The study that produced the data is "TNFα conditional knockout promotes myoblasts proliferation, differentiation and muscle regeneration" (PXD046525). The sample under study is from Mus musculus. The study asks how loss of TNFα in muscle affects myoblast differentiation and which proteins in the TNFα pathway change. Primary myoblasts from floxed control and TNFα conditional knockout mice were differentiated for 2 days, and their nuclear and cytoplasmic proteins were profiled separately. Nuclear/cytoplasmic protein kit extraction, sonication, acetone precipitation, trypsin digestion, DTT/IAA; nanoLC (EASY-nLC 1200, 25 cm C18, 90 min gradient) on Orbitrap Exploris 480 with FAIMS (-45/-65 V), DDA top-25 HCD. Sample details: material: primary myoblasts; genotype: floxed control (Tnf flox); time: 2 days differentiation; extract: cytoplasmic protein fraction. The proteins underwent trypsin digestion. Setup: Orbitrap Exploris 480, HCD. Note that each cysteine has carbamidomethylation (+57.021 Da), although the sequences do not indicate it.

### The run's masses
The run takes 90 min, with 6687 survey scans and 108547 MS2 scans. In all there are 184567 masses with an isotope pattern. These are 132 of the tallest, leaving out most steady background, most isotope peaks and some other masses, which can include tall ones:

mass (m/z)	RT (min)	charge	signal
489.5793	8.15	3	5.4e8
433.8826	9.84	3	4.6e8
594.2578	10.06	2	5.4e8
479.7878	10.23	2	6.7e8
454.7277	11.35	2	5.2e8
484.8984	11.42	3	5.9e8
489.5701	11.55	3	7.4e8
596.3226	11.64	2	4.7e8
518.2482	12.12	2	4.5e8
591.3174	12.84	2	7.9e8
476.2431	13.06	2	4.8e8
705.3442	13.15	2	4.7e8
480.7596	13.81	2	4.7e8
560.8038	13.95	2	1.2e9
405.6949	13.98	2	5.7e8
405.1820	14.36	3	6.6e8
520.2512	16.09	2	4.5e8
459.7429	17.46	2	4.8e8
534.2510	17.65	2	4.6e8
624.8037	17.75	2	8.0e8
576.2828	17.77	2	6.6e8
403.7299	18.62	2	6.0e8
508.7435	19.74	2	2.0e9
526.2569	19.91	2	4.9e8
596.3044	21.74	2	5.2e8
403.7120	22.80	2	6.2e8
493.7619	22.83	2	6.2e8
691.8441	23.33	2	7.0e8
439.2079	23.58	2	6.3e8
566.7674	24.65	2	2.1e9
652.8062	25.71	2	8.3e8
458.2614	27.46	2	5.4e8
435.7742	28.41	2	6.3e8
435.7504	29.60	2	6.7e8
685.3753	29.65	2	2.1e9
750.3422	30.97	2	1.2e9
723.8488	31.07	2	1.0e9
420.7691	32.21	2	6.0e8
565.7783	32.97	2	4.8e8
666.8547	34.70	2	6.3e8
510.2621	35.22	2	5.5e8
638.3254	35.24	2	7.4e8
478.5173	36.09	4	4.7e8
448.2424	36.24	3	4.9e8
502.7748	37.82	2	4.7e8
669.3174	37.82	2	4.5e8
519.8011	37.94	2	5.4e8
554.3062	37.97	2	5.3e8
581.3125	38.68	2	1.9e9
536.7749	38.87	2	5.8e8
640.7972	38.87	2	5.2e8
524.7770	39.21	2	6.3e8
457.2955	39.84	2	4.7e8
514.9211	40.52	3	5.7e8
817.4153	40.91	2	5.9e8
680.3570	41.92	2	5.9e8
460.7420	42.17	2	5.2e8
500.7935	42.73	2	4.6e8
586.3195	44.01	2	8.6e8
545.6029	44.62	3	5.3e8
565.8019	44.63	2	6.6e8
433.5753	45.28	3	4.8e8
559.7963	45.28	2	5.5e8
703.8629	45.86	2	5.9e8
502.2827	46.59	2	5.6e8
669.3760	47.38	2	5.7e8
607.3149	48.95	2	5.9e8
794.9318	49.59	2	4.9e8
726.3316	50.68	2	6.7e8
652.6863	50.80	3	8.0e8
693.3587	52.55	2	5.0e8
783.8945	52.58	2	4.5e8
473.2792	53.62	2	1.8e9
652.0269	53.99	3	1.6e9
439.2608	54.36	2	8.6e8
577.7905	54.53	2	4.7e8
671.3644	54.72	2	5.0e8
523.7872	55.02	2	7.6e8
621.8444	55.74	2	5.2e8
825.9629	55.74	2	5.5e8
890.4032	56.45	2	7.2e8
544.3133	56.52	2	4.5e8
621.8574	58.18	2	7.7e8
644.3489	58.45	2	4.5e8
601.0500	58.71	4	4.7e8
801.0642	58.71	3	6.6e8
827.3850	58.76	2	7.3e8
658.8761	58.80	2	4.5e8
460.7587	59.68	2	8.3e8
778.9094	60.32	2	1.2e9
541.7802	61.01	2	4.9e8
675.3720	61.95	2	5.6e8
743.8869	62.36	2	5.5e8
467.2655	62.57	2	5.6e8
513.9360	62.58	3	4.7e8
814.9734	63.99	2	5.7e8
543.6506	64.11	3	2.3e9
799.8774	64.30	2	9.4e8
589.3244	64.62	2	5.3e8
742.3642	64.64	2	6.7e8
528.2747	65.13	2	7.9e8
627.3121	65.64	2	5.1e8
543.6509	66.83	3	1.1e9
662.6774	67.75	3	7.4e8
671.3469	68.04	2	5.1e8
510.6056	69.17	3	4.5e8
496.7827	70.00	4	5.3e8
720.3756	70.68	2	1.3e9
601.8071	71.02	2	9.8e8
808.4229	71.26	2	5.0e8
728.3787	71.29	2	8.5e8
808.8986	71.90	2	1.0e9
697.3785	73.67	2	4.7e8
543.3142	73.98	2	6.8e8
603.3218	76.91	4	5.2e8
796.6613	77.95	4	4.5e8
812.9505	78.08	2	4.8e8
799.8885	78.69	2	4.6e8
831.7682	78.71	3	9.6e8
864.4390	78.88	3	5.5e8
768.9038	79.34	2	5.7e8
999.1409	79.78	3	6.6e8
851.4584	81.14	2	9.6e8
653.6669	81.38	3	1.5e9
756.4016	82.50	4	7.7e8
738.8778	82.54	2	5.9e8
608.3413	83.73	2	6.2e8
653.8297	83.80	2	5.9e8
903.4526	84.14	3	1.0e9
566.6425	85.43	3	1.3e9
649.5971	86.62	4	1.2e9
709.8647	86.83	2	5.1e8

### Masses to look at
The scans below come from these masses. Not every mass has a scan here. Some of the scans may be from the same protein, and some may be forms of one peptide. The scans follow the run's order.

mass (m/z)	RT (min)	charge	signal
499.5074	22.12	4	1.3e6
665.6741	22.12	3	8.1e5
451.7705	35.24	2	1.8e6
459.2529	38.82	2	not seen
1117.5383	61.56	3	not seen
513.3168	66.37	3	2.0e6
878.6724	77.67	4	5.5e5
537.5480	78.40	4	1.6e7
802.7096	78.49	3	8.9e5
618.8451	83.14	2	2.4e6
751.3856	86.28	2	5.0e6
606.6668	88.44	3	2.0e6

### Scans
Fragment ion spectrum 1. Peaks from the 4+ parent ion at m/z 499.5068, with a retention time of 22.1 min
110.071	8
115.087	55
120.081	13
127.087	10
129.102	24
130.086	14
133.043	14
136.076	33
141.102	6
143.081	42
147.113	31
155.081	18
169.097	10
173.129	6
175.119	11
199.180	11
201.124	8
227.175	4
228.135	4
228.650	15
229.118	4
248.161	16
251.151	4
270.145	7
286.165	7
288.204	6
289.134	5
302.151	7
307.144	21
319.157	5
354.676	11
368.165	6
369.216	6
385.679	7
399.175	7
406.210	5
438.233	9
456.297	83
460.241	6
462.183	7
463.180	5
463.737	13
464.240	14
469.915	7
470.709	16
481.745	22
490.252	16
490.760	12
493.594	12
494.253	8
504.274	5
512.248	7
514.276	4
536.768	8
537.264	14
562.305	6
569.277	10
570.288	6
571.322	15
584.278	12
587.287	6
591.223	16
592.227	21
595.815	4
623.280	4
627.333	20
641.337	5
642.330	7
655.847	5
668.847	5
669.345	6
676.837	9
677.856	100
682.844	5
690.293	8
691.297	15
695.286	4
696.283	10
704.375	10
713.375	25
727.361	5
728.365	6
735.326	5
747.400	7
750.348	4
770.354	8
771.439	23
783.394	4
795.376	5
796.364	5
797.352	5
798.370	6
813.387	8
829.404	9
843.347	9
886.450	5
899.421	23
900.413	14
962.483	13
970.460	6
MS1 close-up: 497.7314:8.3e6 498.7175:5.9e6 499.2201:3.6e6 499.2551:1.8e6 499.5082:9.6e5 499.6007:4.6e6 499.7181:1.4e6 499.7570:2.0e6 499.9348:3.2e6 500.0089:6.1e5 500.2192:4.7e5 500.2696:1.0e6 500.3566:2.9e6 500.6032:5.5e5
First choice: LLGGNSTYVQPSHHSEIR
Confidence: high
Protein: sn-1-specific diacylglycerol lipase ABHD11 (Abhd11, Q8K4F5)
Peaks accounted for: 110.07 is immonium H, 136.08 is immonium Y, 175.12 is y_1, 199.18 is a_2, 227.18 is b_2, 288.20 is y_2, 438.23 is b_5-NH3, 481.75 is y_8(2+), 504.27 is y_4, 536.77 is y_9-H2O(2+), 537.26 is y_9-NH3(2+), 641.34 is y_5, 668.85 is b_13-H2O(2+), 669.35 is b_13-H2O(2+) 13C, 676.84 is y_11(2+), 727.36 is y_12(2+), 962.48 is y_8

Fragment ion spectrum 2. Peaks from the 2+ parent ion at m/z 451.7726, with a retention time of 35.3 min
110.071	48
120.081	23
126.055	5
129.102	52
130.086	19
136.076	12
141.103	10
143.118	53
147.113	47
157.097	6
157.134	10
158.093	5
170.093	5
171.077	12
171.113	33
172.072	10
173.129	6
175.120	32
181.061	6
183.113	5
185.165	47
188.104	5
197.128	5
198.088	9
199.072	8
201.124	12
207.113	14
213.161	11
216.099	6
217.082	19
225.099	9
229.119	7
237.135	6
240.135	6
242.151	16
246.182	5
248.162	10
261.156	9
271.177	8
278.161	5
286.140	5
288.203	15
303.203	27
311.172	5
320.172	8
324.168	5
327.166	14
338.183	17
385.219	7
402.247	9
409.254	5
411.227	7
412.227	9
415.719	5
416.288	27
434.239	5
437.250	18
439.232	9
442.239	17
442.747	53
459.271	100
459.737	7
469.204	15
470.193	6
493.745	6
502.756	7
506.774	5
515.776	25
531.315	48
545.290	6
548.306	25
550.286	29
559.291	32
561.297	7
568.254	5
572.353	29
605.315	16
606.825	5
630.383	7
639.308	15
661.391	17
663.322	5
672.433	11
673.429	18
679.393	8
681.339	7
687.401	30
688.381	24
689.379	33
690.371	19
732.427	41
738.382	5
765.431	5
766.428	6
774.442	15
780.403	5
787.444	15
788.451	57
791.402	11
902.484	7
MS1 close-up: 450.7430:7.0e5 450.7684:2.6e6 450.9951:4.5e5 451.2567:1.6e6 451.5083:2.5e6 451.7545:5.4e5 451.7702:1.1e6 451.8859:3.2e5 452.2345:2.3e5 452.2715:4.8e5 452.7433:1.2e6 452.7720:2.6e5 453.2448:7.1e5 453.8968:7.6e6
First choice: KSRSLSPK
Confidence: low
Protein: MKIAA3013 protein (Scaf11, Q6ZPE9), if the peptide is right
Peaks accounted for: 129.10 is y_1-H2O, 130.09 is y_1-NH3, 147.11 is y_1, 278.16 is b_5-NH3(2+), 442.24 is b_4-NH3, 459.27 is b_4, 531.32 is y_5, 572.35 is b_5, 774.44 is y_7

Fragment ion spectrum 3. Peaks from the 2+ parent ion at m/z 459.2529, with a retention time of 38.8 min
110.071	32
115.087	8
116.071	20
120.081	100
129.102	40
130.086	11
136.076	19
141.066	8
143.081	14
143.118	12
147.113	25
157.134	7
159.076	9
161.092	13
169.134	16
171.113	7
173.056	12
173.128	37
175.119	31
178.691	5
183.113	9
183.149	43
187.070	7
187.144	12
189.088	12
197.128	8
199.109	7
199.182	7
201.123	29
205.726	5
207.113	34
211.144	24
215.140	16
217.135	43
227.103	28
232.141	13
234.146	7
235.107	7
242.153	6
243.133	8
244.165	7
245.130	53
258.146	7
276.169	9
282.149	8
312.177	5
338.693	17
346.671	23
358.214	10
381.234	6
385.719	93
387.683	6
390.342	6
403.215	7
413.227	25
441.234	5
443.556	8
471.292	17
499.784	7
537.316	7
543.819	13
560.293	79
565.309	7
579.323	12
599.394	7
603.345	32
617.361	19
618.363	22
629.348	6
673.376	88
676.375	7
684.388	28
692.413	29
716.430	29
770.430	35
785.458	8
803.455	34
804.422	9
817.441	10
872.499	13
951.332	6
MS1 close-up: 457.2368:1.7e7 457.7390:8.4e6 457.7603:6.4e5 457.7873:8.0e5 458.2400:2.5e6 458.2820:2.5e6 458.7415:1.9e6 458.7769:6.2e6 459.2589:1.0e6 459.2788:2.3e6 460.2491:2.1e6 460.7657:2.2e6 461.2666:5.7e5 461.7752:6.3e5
First choice: FPLFTHR
Confidence: very high
Protein: Probable aminopeptidase NPEPL1 (Npepl1, Q6NSR8)
Peaks accounted for: 110.07 is immonium H, 120.08 is immonium F, 175.12 is y_1, 217.14 is a_2, 245.13 is b_2, 312.18 is y_2, 358.21 is b_3, 385.72 is y_6(2+), 413.23 is y_3, 560.29 is y_4, 673.38 is y_5, 770.43 is y_6

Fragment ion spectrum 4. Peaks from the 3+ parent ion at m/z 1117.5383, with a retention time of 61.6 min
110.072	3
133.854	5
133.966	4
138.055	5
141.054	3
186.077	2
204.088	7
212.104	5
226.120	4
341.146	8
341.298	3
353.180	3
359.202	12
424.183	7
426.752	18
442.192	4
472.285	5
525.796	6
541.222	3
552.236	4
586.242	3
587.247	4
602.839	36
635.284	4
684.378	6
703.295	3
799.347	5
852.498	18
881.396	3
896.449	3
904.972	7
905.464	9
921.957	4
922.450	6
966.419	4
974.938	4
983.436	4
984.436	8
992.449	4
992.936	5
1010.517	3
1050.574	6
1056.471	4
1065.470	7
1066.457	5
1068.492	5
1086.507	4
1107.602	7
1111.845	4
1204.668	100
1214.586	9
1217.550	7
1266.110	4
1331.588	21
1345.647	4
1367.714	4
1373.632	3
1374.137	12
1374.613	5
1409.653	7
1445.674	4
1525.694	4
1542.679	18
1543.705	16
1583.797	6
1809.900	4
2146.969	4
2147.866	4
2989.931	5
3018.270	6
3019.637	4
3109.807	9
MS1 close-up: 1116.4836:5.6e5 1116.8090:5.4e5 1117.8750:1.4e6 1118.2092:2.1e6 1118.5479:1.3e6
First choice: TSSDSALHTSVMNPNPQDTYPGPTPPSVLPSR
Confidence: high
Protein: CREB-regulated transcription coactivator 2 (Crtc2, Q3U182)
Peaks accounted for: 110.07 is immonium H, 212.10 is int(NP), 226.12 is int(PQ), 341.15 is int(PQD), 353.18 is int(PGPT), 359.20 is y_3, 426.75 is y_8(2+), 442.19 is int(PQDT), 472.29 is y_4, 525.80 is y_10(2+), 602.84 is y_12(2+), 684.38 is y_13(2+), 799.35 is b_8, 852.50 is y_8, 896.45 is y_17-NH3(2+), 904.97 is y_17(2+), 983.44 is b_19-H2O(2+), 992.45 is b_19(2+), 1010.52 is y_19(2+), 1050.57 is y_10, 1065.47 is b_20-NH3(2+), 1068.49 is b_11-H2O, 1086.51 is b_11, 1107.60 is y_11, 1111.85 is precursor-NH3(3+), 1204.67 is y_12, 1217.55 is b_12, 1331.59 is b_13, 1367.71 is y_13, 1542.68 is b_15, 1583.80 is y_15, 2146.97 is b_20

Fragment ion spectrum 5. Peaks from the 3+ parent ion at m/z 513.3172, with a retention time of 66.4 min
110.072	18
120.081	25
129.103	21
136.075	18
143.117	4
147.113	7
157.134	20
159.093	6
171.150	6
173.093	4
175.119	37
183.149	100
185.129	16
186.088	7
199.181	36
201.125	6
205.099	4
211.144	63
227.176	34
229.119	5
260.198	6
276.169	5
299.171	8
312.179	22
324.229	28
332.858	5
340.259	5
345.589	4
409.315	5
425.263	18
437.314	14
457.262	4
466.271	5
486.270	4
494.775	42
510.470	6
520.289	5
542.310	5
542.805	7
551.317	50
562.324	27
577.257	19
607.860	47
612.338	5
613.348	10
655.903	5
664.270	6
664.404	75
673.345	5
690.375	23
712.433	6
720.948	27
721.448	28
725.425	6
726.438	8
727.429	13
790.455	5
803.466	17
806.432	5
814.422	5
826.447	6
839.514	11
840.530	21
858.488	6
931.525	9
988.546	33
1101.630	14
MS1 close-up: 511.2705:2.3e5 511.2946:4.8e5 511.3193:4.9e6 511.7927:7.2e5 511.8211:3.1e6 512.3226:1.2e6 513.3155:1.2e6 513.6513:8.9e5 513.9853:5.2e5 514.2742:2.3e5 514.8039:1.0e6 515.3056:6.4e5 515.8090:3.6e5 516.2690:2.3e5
First choice: PLLLLGQLQHLHR
Confidence: very high
Protein: Probable aminopeptidase NPEPL1 (Npepl1, Q6NSR8)
Peaks accounted for: 110.07 is immonium H, 175.12 is y_1, 183.15 is a_2, 186.09 is int(GQ), 199.18 is int(LL-CO), 211.14 is b_2, 227.18 is int(LL), 299.17 is int(LGQ), 312.18 is y_2, 324.23 is b_3, 340.26 is int(LLL), 425.26 is y_3, 437.31 is b_4, 466.27 is y_7(2+), 494.78 is y_8(2+), 542.81 is y_9-NH3(2+), 551.32 is y_9(2+), 562.32 is y_4, 607.86 is y_10(2+), 664.40 is y_11(2+), 690.38 is y_5, 712.43 is y_12-NH3(2+), 720.95 is y_12(2+), 721.45 is y_12(2+) 13C, 803.47 is y_6, 931.53 is y_7, 988.55 is y_8, 1101.63 is y_9

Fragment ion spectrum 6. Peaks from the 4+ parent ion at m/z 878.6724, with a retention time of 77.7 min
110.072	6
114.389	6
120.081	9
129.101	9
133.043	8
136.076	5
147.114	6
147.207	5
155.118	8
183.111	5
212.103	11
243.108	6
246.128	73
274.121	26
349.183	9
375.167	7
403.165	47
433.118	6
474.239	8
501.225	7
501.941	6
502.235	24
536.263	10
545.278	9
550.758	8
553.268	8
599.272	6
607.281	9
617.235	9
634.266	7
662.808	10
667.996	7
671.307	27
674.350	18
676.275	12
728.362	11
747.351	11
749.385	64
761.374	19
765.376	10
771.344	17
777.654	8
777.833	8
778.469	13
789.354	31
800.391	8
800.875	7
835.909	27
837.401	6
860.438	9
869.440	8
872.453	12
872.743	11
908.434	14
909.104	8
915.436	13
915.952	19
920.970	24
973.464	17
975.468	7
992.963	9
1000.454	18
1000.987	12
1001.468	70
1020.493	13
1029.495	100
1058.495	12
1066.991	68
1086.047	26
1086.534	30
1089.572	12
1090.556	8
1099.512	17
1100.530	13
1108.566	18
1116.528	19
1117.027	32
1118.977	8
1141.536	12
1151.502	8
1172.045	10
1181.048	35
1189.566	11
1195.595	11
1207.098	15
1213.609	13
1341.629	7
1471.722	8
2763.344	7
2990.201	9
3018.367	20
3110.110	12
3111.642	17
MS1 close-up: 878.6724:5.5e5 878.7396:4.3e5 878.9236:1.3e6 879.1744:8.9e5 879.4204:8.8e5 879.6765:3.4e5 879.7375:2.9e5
First choice: SSHYGGSLPNVNQIGCGLAEFQSPLHSPLDSSR
Confidence: very high
Protein: CREB-regulated transcription coactivator 2 (Crtc2, Q3U182)
Peaks accounted for: 110.07 is immonium H, 120.08 is immonium F, 133.04 is immonium C(cam), 136.08 is immonium Y, 349.18 is y_3, 607.28 is b_12(2+), 662.81 is b_13-NH3(2+), 671.31 is b_13(2+), 674.35 is y_6, 676.28 is b_7, 747.35 is b_15-H2O(2+), 761.37 is y_7, 771.34 is b_8-H2O, 789.35 is b_8, 800.39 is y_14(2+), 835.91 is y_15(2+), 908.43 is y_25(3+), 920.97 is y_17(2+), 1000.45 is b_10, 1000.99 is y_18(2+), 1020.49 is y_19-H2O(2+), 1029.50 is y_19(2+), 1086.05 is y_20(2+), 1090.56 is y_10-H2O, 1099.51 is b_11, 1108.57 is y_10, 1141.54 is y_21-NH3(2+), 1195.60 is y_11, 1207.10 is y_22(2+), 1341.63 is b_13

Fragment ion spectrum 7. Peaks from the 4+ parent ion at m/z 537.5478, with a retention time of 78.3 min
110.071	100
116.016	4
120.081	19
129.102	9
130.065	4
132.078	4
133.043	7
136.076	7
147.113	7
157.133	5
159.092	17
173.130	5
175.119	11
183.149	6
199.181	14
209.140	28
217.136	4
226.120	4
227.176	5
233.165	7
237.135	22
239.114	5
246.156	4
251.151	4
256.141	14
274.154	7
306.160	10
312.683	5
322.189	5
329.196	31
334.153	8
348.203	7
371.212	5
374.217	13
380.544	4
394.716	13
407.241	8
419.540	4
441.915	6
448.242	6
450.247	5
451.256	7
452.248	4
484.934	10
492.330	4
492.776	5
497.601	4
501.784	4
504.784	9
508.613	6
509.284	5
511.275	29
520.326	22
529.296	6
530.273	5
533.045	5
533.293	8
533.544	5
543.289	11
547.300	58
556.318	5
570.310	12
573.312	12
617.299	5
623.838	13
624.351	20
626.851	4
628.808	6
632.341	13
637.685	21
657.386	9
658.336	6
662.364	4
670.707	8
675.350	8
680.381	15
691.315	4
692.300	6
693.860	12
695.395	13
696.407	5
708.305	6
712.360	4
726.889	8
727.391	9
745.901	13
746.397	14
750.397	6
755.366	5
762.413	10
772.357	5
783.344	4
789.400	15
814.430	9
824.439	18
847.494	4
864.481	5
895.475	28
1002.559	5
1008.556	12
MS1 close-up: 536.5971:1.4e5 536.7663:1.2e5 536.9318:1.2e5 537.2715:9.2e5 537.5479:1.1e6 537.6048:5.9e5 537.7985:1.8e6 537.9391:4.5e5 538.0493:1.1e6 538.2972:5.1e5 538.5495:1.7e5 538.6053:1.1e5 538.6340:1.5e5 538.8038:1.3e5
First choice: HVGLIHMLTHLAEALHQAR
Confidence: very high
Protein: Chitinase domain-containing protein 1 (Chid1, Q922Q9)
Peaks accounted for: 110.07 is immonium H, 175.12 is y_1, 199.18 is int(LI-CO), 209.14 is a_2, 227.18 is int(LI), 237.14 is b_2, 239.11 is int(TH), 246.16 is y_2, 251.15 is int(IH), 256.14 is y_4(2+), 312.68 is y_5(2+), 322.19 is int(HLA), 329.20 is b_6(2+), 348.20 is y_6(2+), 374.22 is y_3, 380.54 is b_10(3+), 394.72 is b_7(2+), 407.24 is b_4, 441.92 is b_12(3+), 448.24 is y_8(2+), 450.25 is int(ALHQ), 451.26 is b_8(2+), 484.93 is b_13(3+), 492.33 is a_5, 492.78 is b_9-H2O(2+), 497.60 is y_13(3+), 501.78 is b_9(2+), 504.78 is y_9(2+), 508.61 is b_14(3+), 511.28 is y_4, 520.33 is b_5, 533.05 is precursor-H2O(4+), 533.29 is precursor-NH3(4+), 533.54 is precursor-NH3(4+) 13C, 543.29 is y_14(3+), 570.31 is b_10(2+), 573.31 is y_10(2+), 623.84 is y_11(2+), 626.85 is b_11(2+), 637.69 is y_17(3+), 657.39 is b_6, 662.36 is b_12(2+), 670.71 is y_18(3+), 680.38 is y_12(2+), 695.40 is y_6, 726.89 is b_13(2+), 727.39 is b_13(2+) 13C, 745.90 is y_13(2+), 746.40 is y_13(2+) 13C, 762.41 is b_14(2+), 814.43 is y_14(2+), 824.44 is y_7, 895.48 is y_8, 1002.56 is b_9, 1008.56 is y_9

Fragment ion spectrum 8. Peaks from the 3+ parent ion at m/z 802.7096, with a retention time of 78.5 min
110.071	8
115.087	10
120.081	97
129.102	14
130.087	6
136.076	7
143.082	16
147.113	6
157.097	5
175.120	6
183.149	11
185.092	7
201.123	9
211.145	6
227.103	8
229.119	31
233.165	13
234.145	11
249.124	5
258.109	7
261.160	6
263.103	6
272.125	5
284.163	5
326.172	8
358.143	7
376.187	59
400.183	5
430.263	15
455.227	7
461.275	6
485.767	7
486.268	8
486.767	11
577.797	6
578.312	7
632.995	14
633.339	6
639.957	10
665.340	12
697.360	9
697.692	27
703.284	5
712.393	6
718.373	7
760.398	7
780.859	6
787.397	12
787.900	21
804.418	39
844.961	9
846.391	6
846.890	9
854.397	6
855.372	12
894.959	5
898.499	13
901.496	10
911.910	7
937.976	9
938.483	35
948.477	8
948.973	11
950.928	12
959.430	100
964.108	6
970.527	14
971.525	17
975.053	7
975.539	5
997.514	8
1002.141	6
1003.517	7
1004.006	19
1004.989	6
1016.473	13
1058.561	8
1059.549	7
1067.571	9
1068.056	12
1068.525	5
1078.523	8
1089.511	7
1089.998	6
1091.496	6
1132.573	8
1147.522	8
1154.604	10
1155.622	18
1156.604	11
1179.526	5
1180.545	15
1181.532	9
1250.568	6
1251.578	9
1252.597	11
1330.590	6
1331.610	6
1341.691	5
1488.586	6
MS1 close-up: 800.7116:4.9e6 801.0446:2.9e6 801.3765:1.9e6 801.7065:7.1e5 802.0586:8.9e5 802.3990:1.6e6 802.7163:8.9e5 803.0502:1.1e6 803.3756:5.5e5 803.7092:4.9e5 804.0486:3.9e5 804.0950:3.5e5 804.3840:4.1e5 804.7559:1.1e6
First choice: LDFLPEMMVDHCSLNSSPVSK
Confidence: very high
Protein: Isoform 4 of CUGBP Elav-like family member 1 (Celf1, P28659-4)
Peaks accounted for: 110.07 is immonium H, 120.08 is immonium F, 129.10 is y_1-H2O, 130.09 is y_1-NH3, 147.11 is y_1, 201.12 is a_2, 229.12 is b_2, 234.15 is y_2, 272.13 is int(SSP), 284.16 is int(SPV), 358.14 is int(PEM), 376.19 is b_3, 430.26 is y_4, 697.36 is b_6-H2O, 703.28 is int(PEMMVD), 718.37 is y_7, 780.86 is y_14(2+), 846.39 is b_7, 950.93 is y_17-NH3(2+), 959.43 is y_17(2+), 1078.52 is y_10, 1089.51 is y_19(2+), 1330.59 is y_12

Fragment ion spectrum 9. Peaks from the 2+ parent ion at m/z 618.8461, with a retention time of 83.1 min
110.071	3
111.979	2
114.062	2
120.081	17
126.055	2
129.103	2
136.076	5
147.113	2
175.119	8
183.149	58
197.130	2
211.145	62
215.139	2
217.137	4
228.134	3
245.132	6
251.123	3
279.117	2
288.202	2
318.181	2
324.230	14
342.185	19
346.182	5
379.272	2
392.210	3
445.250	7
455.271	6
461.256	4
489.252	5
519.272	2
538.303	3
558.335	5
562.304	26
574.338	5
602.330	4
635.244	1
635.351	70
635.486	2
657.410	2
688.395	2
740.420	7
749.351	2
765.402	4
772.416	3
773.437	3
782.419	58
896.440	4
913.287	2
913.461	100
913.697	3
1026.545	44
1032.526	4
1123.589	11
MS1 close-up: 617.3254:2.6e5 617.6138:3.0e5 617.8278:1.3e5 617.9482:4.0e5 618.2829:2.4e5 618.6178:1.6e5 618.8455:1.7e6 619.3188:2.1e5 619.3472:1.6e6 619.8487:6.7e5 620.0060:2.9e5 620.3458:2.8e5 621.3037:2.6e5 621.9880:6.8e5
First choice: LPIMFPSLYR
Confidence: very high
Protein: Serine/threonine-protein phosphatase 2A 56 kDa regulatory subunit gamma isoform (Ppp2r5c, Q60996)
Peaks accounted for: 120.08 is immonium F, 136.08 is immonium Y, 175.12 is y_1, 183.15 is a_2, 211.15 is b_2, 217.14 is int(IM-CO), 245.13 is int(IM), 251.12 is int(MF-CO), 279.12 is int(MF), 318.18 is y_5(2+), 324.23 is b_3, 342.19 is int(PIM), 455.27 is b_4, 489.25 is int(PIMF), 538.30 is y_4, 562.30 is y_9(2+), 635.35 is y_5, 765.40 is y_6-NH3, 782.42 is y_6, 896.44 is y_7-NH3, 913.46 is y_7, 1026.55 is y_8, 1123.59 is y_9

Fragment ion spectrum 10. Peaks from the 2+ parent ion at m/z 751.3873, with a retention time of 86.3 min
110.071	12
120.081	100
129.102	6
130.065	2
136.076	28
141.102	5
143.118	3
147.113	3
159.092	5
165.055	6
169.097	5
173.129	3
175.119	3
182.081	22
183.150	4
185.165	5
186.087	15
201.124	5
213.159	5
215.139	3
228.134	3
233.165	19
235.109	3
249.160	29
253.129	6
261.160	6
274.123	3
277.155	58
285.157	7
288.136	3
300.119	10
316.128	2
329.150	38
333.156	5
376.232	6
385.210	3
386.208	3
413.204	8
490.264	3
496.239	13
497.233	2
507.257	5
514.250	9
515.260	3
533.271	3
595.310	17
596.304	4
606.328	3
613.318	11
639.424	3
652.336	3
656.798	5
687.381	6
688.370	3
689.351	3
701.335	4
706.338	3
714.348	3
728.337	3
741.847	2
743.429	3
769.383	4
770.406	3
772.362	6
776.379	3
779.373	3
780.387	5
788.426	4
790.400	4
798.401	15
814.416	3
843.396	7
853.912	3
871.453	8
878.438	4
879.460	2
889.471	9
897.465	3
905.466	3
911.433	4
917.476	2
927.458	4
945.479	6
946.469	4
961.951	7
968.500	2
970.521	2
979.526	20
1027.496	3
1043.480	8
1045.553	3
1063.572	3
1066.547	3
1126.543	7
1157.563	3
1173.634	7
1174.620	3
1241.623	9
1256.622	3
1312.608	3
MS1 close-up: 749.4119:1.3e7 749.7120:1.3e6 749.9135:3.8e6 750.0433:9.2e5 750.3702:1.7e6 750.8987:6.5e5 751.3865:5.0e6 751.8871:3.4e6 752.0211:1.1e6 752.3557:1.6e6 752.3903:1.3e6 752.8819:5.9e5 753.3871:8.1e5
First choice: no confident match

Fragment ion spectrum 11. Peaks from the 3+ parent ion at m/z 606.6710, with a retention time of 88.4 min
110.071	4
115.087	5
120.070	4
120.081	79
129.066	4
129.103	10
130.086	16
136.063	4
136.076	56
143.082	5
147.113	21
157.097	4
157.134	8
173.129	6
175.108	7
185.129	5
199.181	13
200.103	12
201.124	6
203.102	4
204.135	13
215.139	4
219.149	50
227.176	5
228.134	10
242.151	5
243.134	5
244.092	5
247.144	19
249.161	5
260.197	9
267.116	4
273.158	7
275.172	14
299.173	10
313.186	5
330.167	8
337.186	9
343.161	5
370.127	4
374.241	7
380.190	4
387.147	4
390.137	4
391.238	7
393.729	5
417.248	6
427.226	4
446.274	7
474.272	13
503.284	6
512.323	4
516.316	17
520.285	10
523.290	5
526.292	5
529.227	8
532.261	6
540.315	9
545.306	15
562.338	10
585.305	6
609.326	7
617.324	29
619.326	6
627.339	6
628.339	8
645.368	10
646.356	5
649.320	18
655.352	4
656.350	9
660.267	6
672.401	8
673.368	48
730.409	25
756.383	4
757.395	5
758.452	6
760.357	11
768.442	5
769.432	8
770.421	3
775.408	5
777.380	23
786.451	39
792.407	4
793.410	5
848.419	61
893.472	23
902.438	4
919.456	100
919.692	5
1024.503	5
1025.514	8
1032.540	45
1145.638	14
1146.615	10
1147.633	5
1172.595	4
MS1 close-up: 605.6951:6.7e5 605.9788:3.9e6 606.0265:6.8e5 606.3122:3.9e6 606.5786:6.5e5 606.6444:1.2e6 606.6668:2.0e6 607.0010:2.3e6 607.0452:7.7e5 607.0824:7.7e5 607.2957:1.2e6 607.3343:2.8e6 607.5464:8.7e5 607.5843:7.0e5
First choice: FVGGIAQIIAAQEEMLK
Confidence: high
Protein: Talin 2 (Tln2, A0A1L1SQ51)
Peaks accounted for: 115.09 is int(AA-CO), 120.08 is immonium F, 129.10 is y_1-H2O, 130.09 is y_1-NH3, 143.08 is int(AA), 147.11 is y_1, 157.10 is int(VG), 157.13 is int(IA-CO), 185.13 is int(IA), 199.18 is int(II-CO), 200.10 is int(AQ), 219.15 is a_2, 227.18 is int(II), 228.13 is int(GGI), 242.15 is int(QI), 247.14 is b_2, 260.20 is y_2, 299.17 is int(GGIA), 313.19 is int(IAQ), 380.19 is y_6-H2O(2+), 391.24 is y_3, 446.27 is a_5, 474.27 is b_5, 520.29 is y_4, 545.31 is b_6, 628.34 is y_11-H2O(2+), 645.37 is a_7, 649.32 is y_5, 655.35 is b_7-H2O, 673.37 is b_7, 758.45 is a_8, 760.36 is y_6-NH3, 768.44 is b_8-H2O, 769.43 is b_8-NH3, 777.38 is y_6, 786.45 is b_8, 848.42 is y_7, 919.46 is y_8, 1032.54 is y_9
Probably co-isolated: TTSLELFMYLNEVAGK/3 at m/z 605.98, with 203.10 is b_2, 204.14 is y_2, 275.17 is y_3, 374.24 is y_4, 503.28 is y_5, 532.26 is b_5, 617.32 is y_6, 730.41 is y_7, 893.47 is y_8

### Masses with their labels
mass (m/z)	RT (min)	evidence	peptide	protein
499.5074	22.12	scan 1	LLGGNSTYVQPSHHSEIR	Abhd11
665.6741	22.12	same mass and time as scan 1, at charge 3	LLGGNSTYVQPSHHSEIR	Abhd11
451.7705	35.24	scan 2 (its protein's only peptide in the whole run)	KSRSLSPK (uncertain)	Scaf11, if the peptide is right (rests on one peptide)
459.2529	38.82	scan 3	FPLFTHR	Npepl1
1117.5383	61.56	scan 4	TSSDSALHTSVMNPNPQDTYPGPTPPSVLPSR	Crtc2
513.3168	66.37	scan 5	PLLLLGQLQHLHR	Npepl1
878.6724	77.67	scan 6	SSHYGGSLPNVNQIGCGLAEFQSPLHSPLDSSR	Crtc2
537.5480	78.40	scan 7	HVGLIHMLTHLAEALHQAR	Chid1
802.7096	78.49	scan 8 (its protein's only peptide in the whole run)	LDFLPEMMVDHCSLNSSPVSK	Celf1 (rests on one peptide)
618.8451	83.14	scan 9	LPIMFPSLYR	Ppp2r5c
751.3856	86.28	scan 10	not assigned	-
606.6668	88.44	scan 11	FVGGIAQIIAAQEEMLK	Tln2

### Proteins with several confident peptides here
- Scans 3 and 5: 2 peptides of Probable aminopeptidase NPEPL1 (Npepl1, Q6NSR8). These scans cover residues 21-33 and 131-137 of its 524 residues.
- Scans 4 and 6: 2 peptides of CREB-regulated transcription coactivator 2 (Crtc2, Q3U182). These scans cover residues 64-96 and 169-200 of its 692 residues.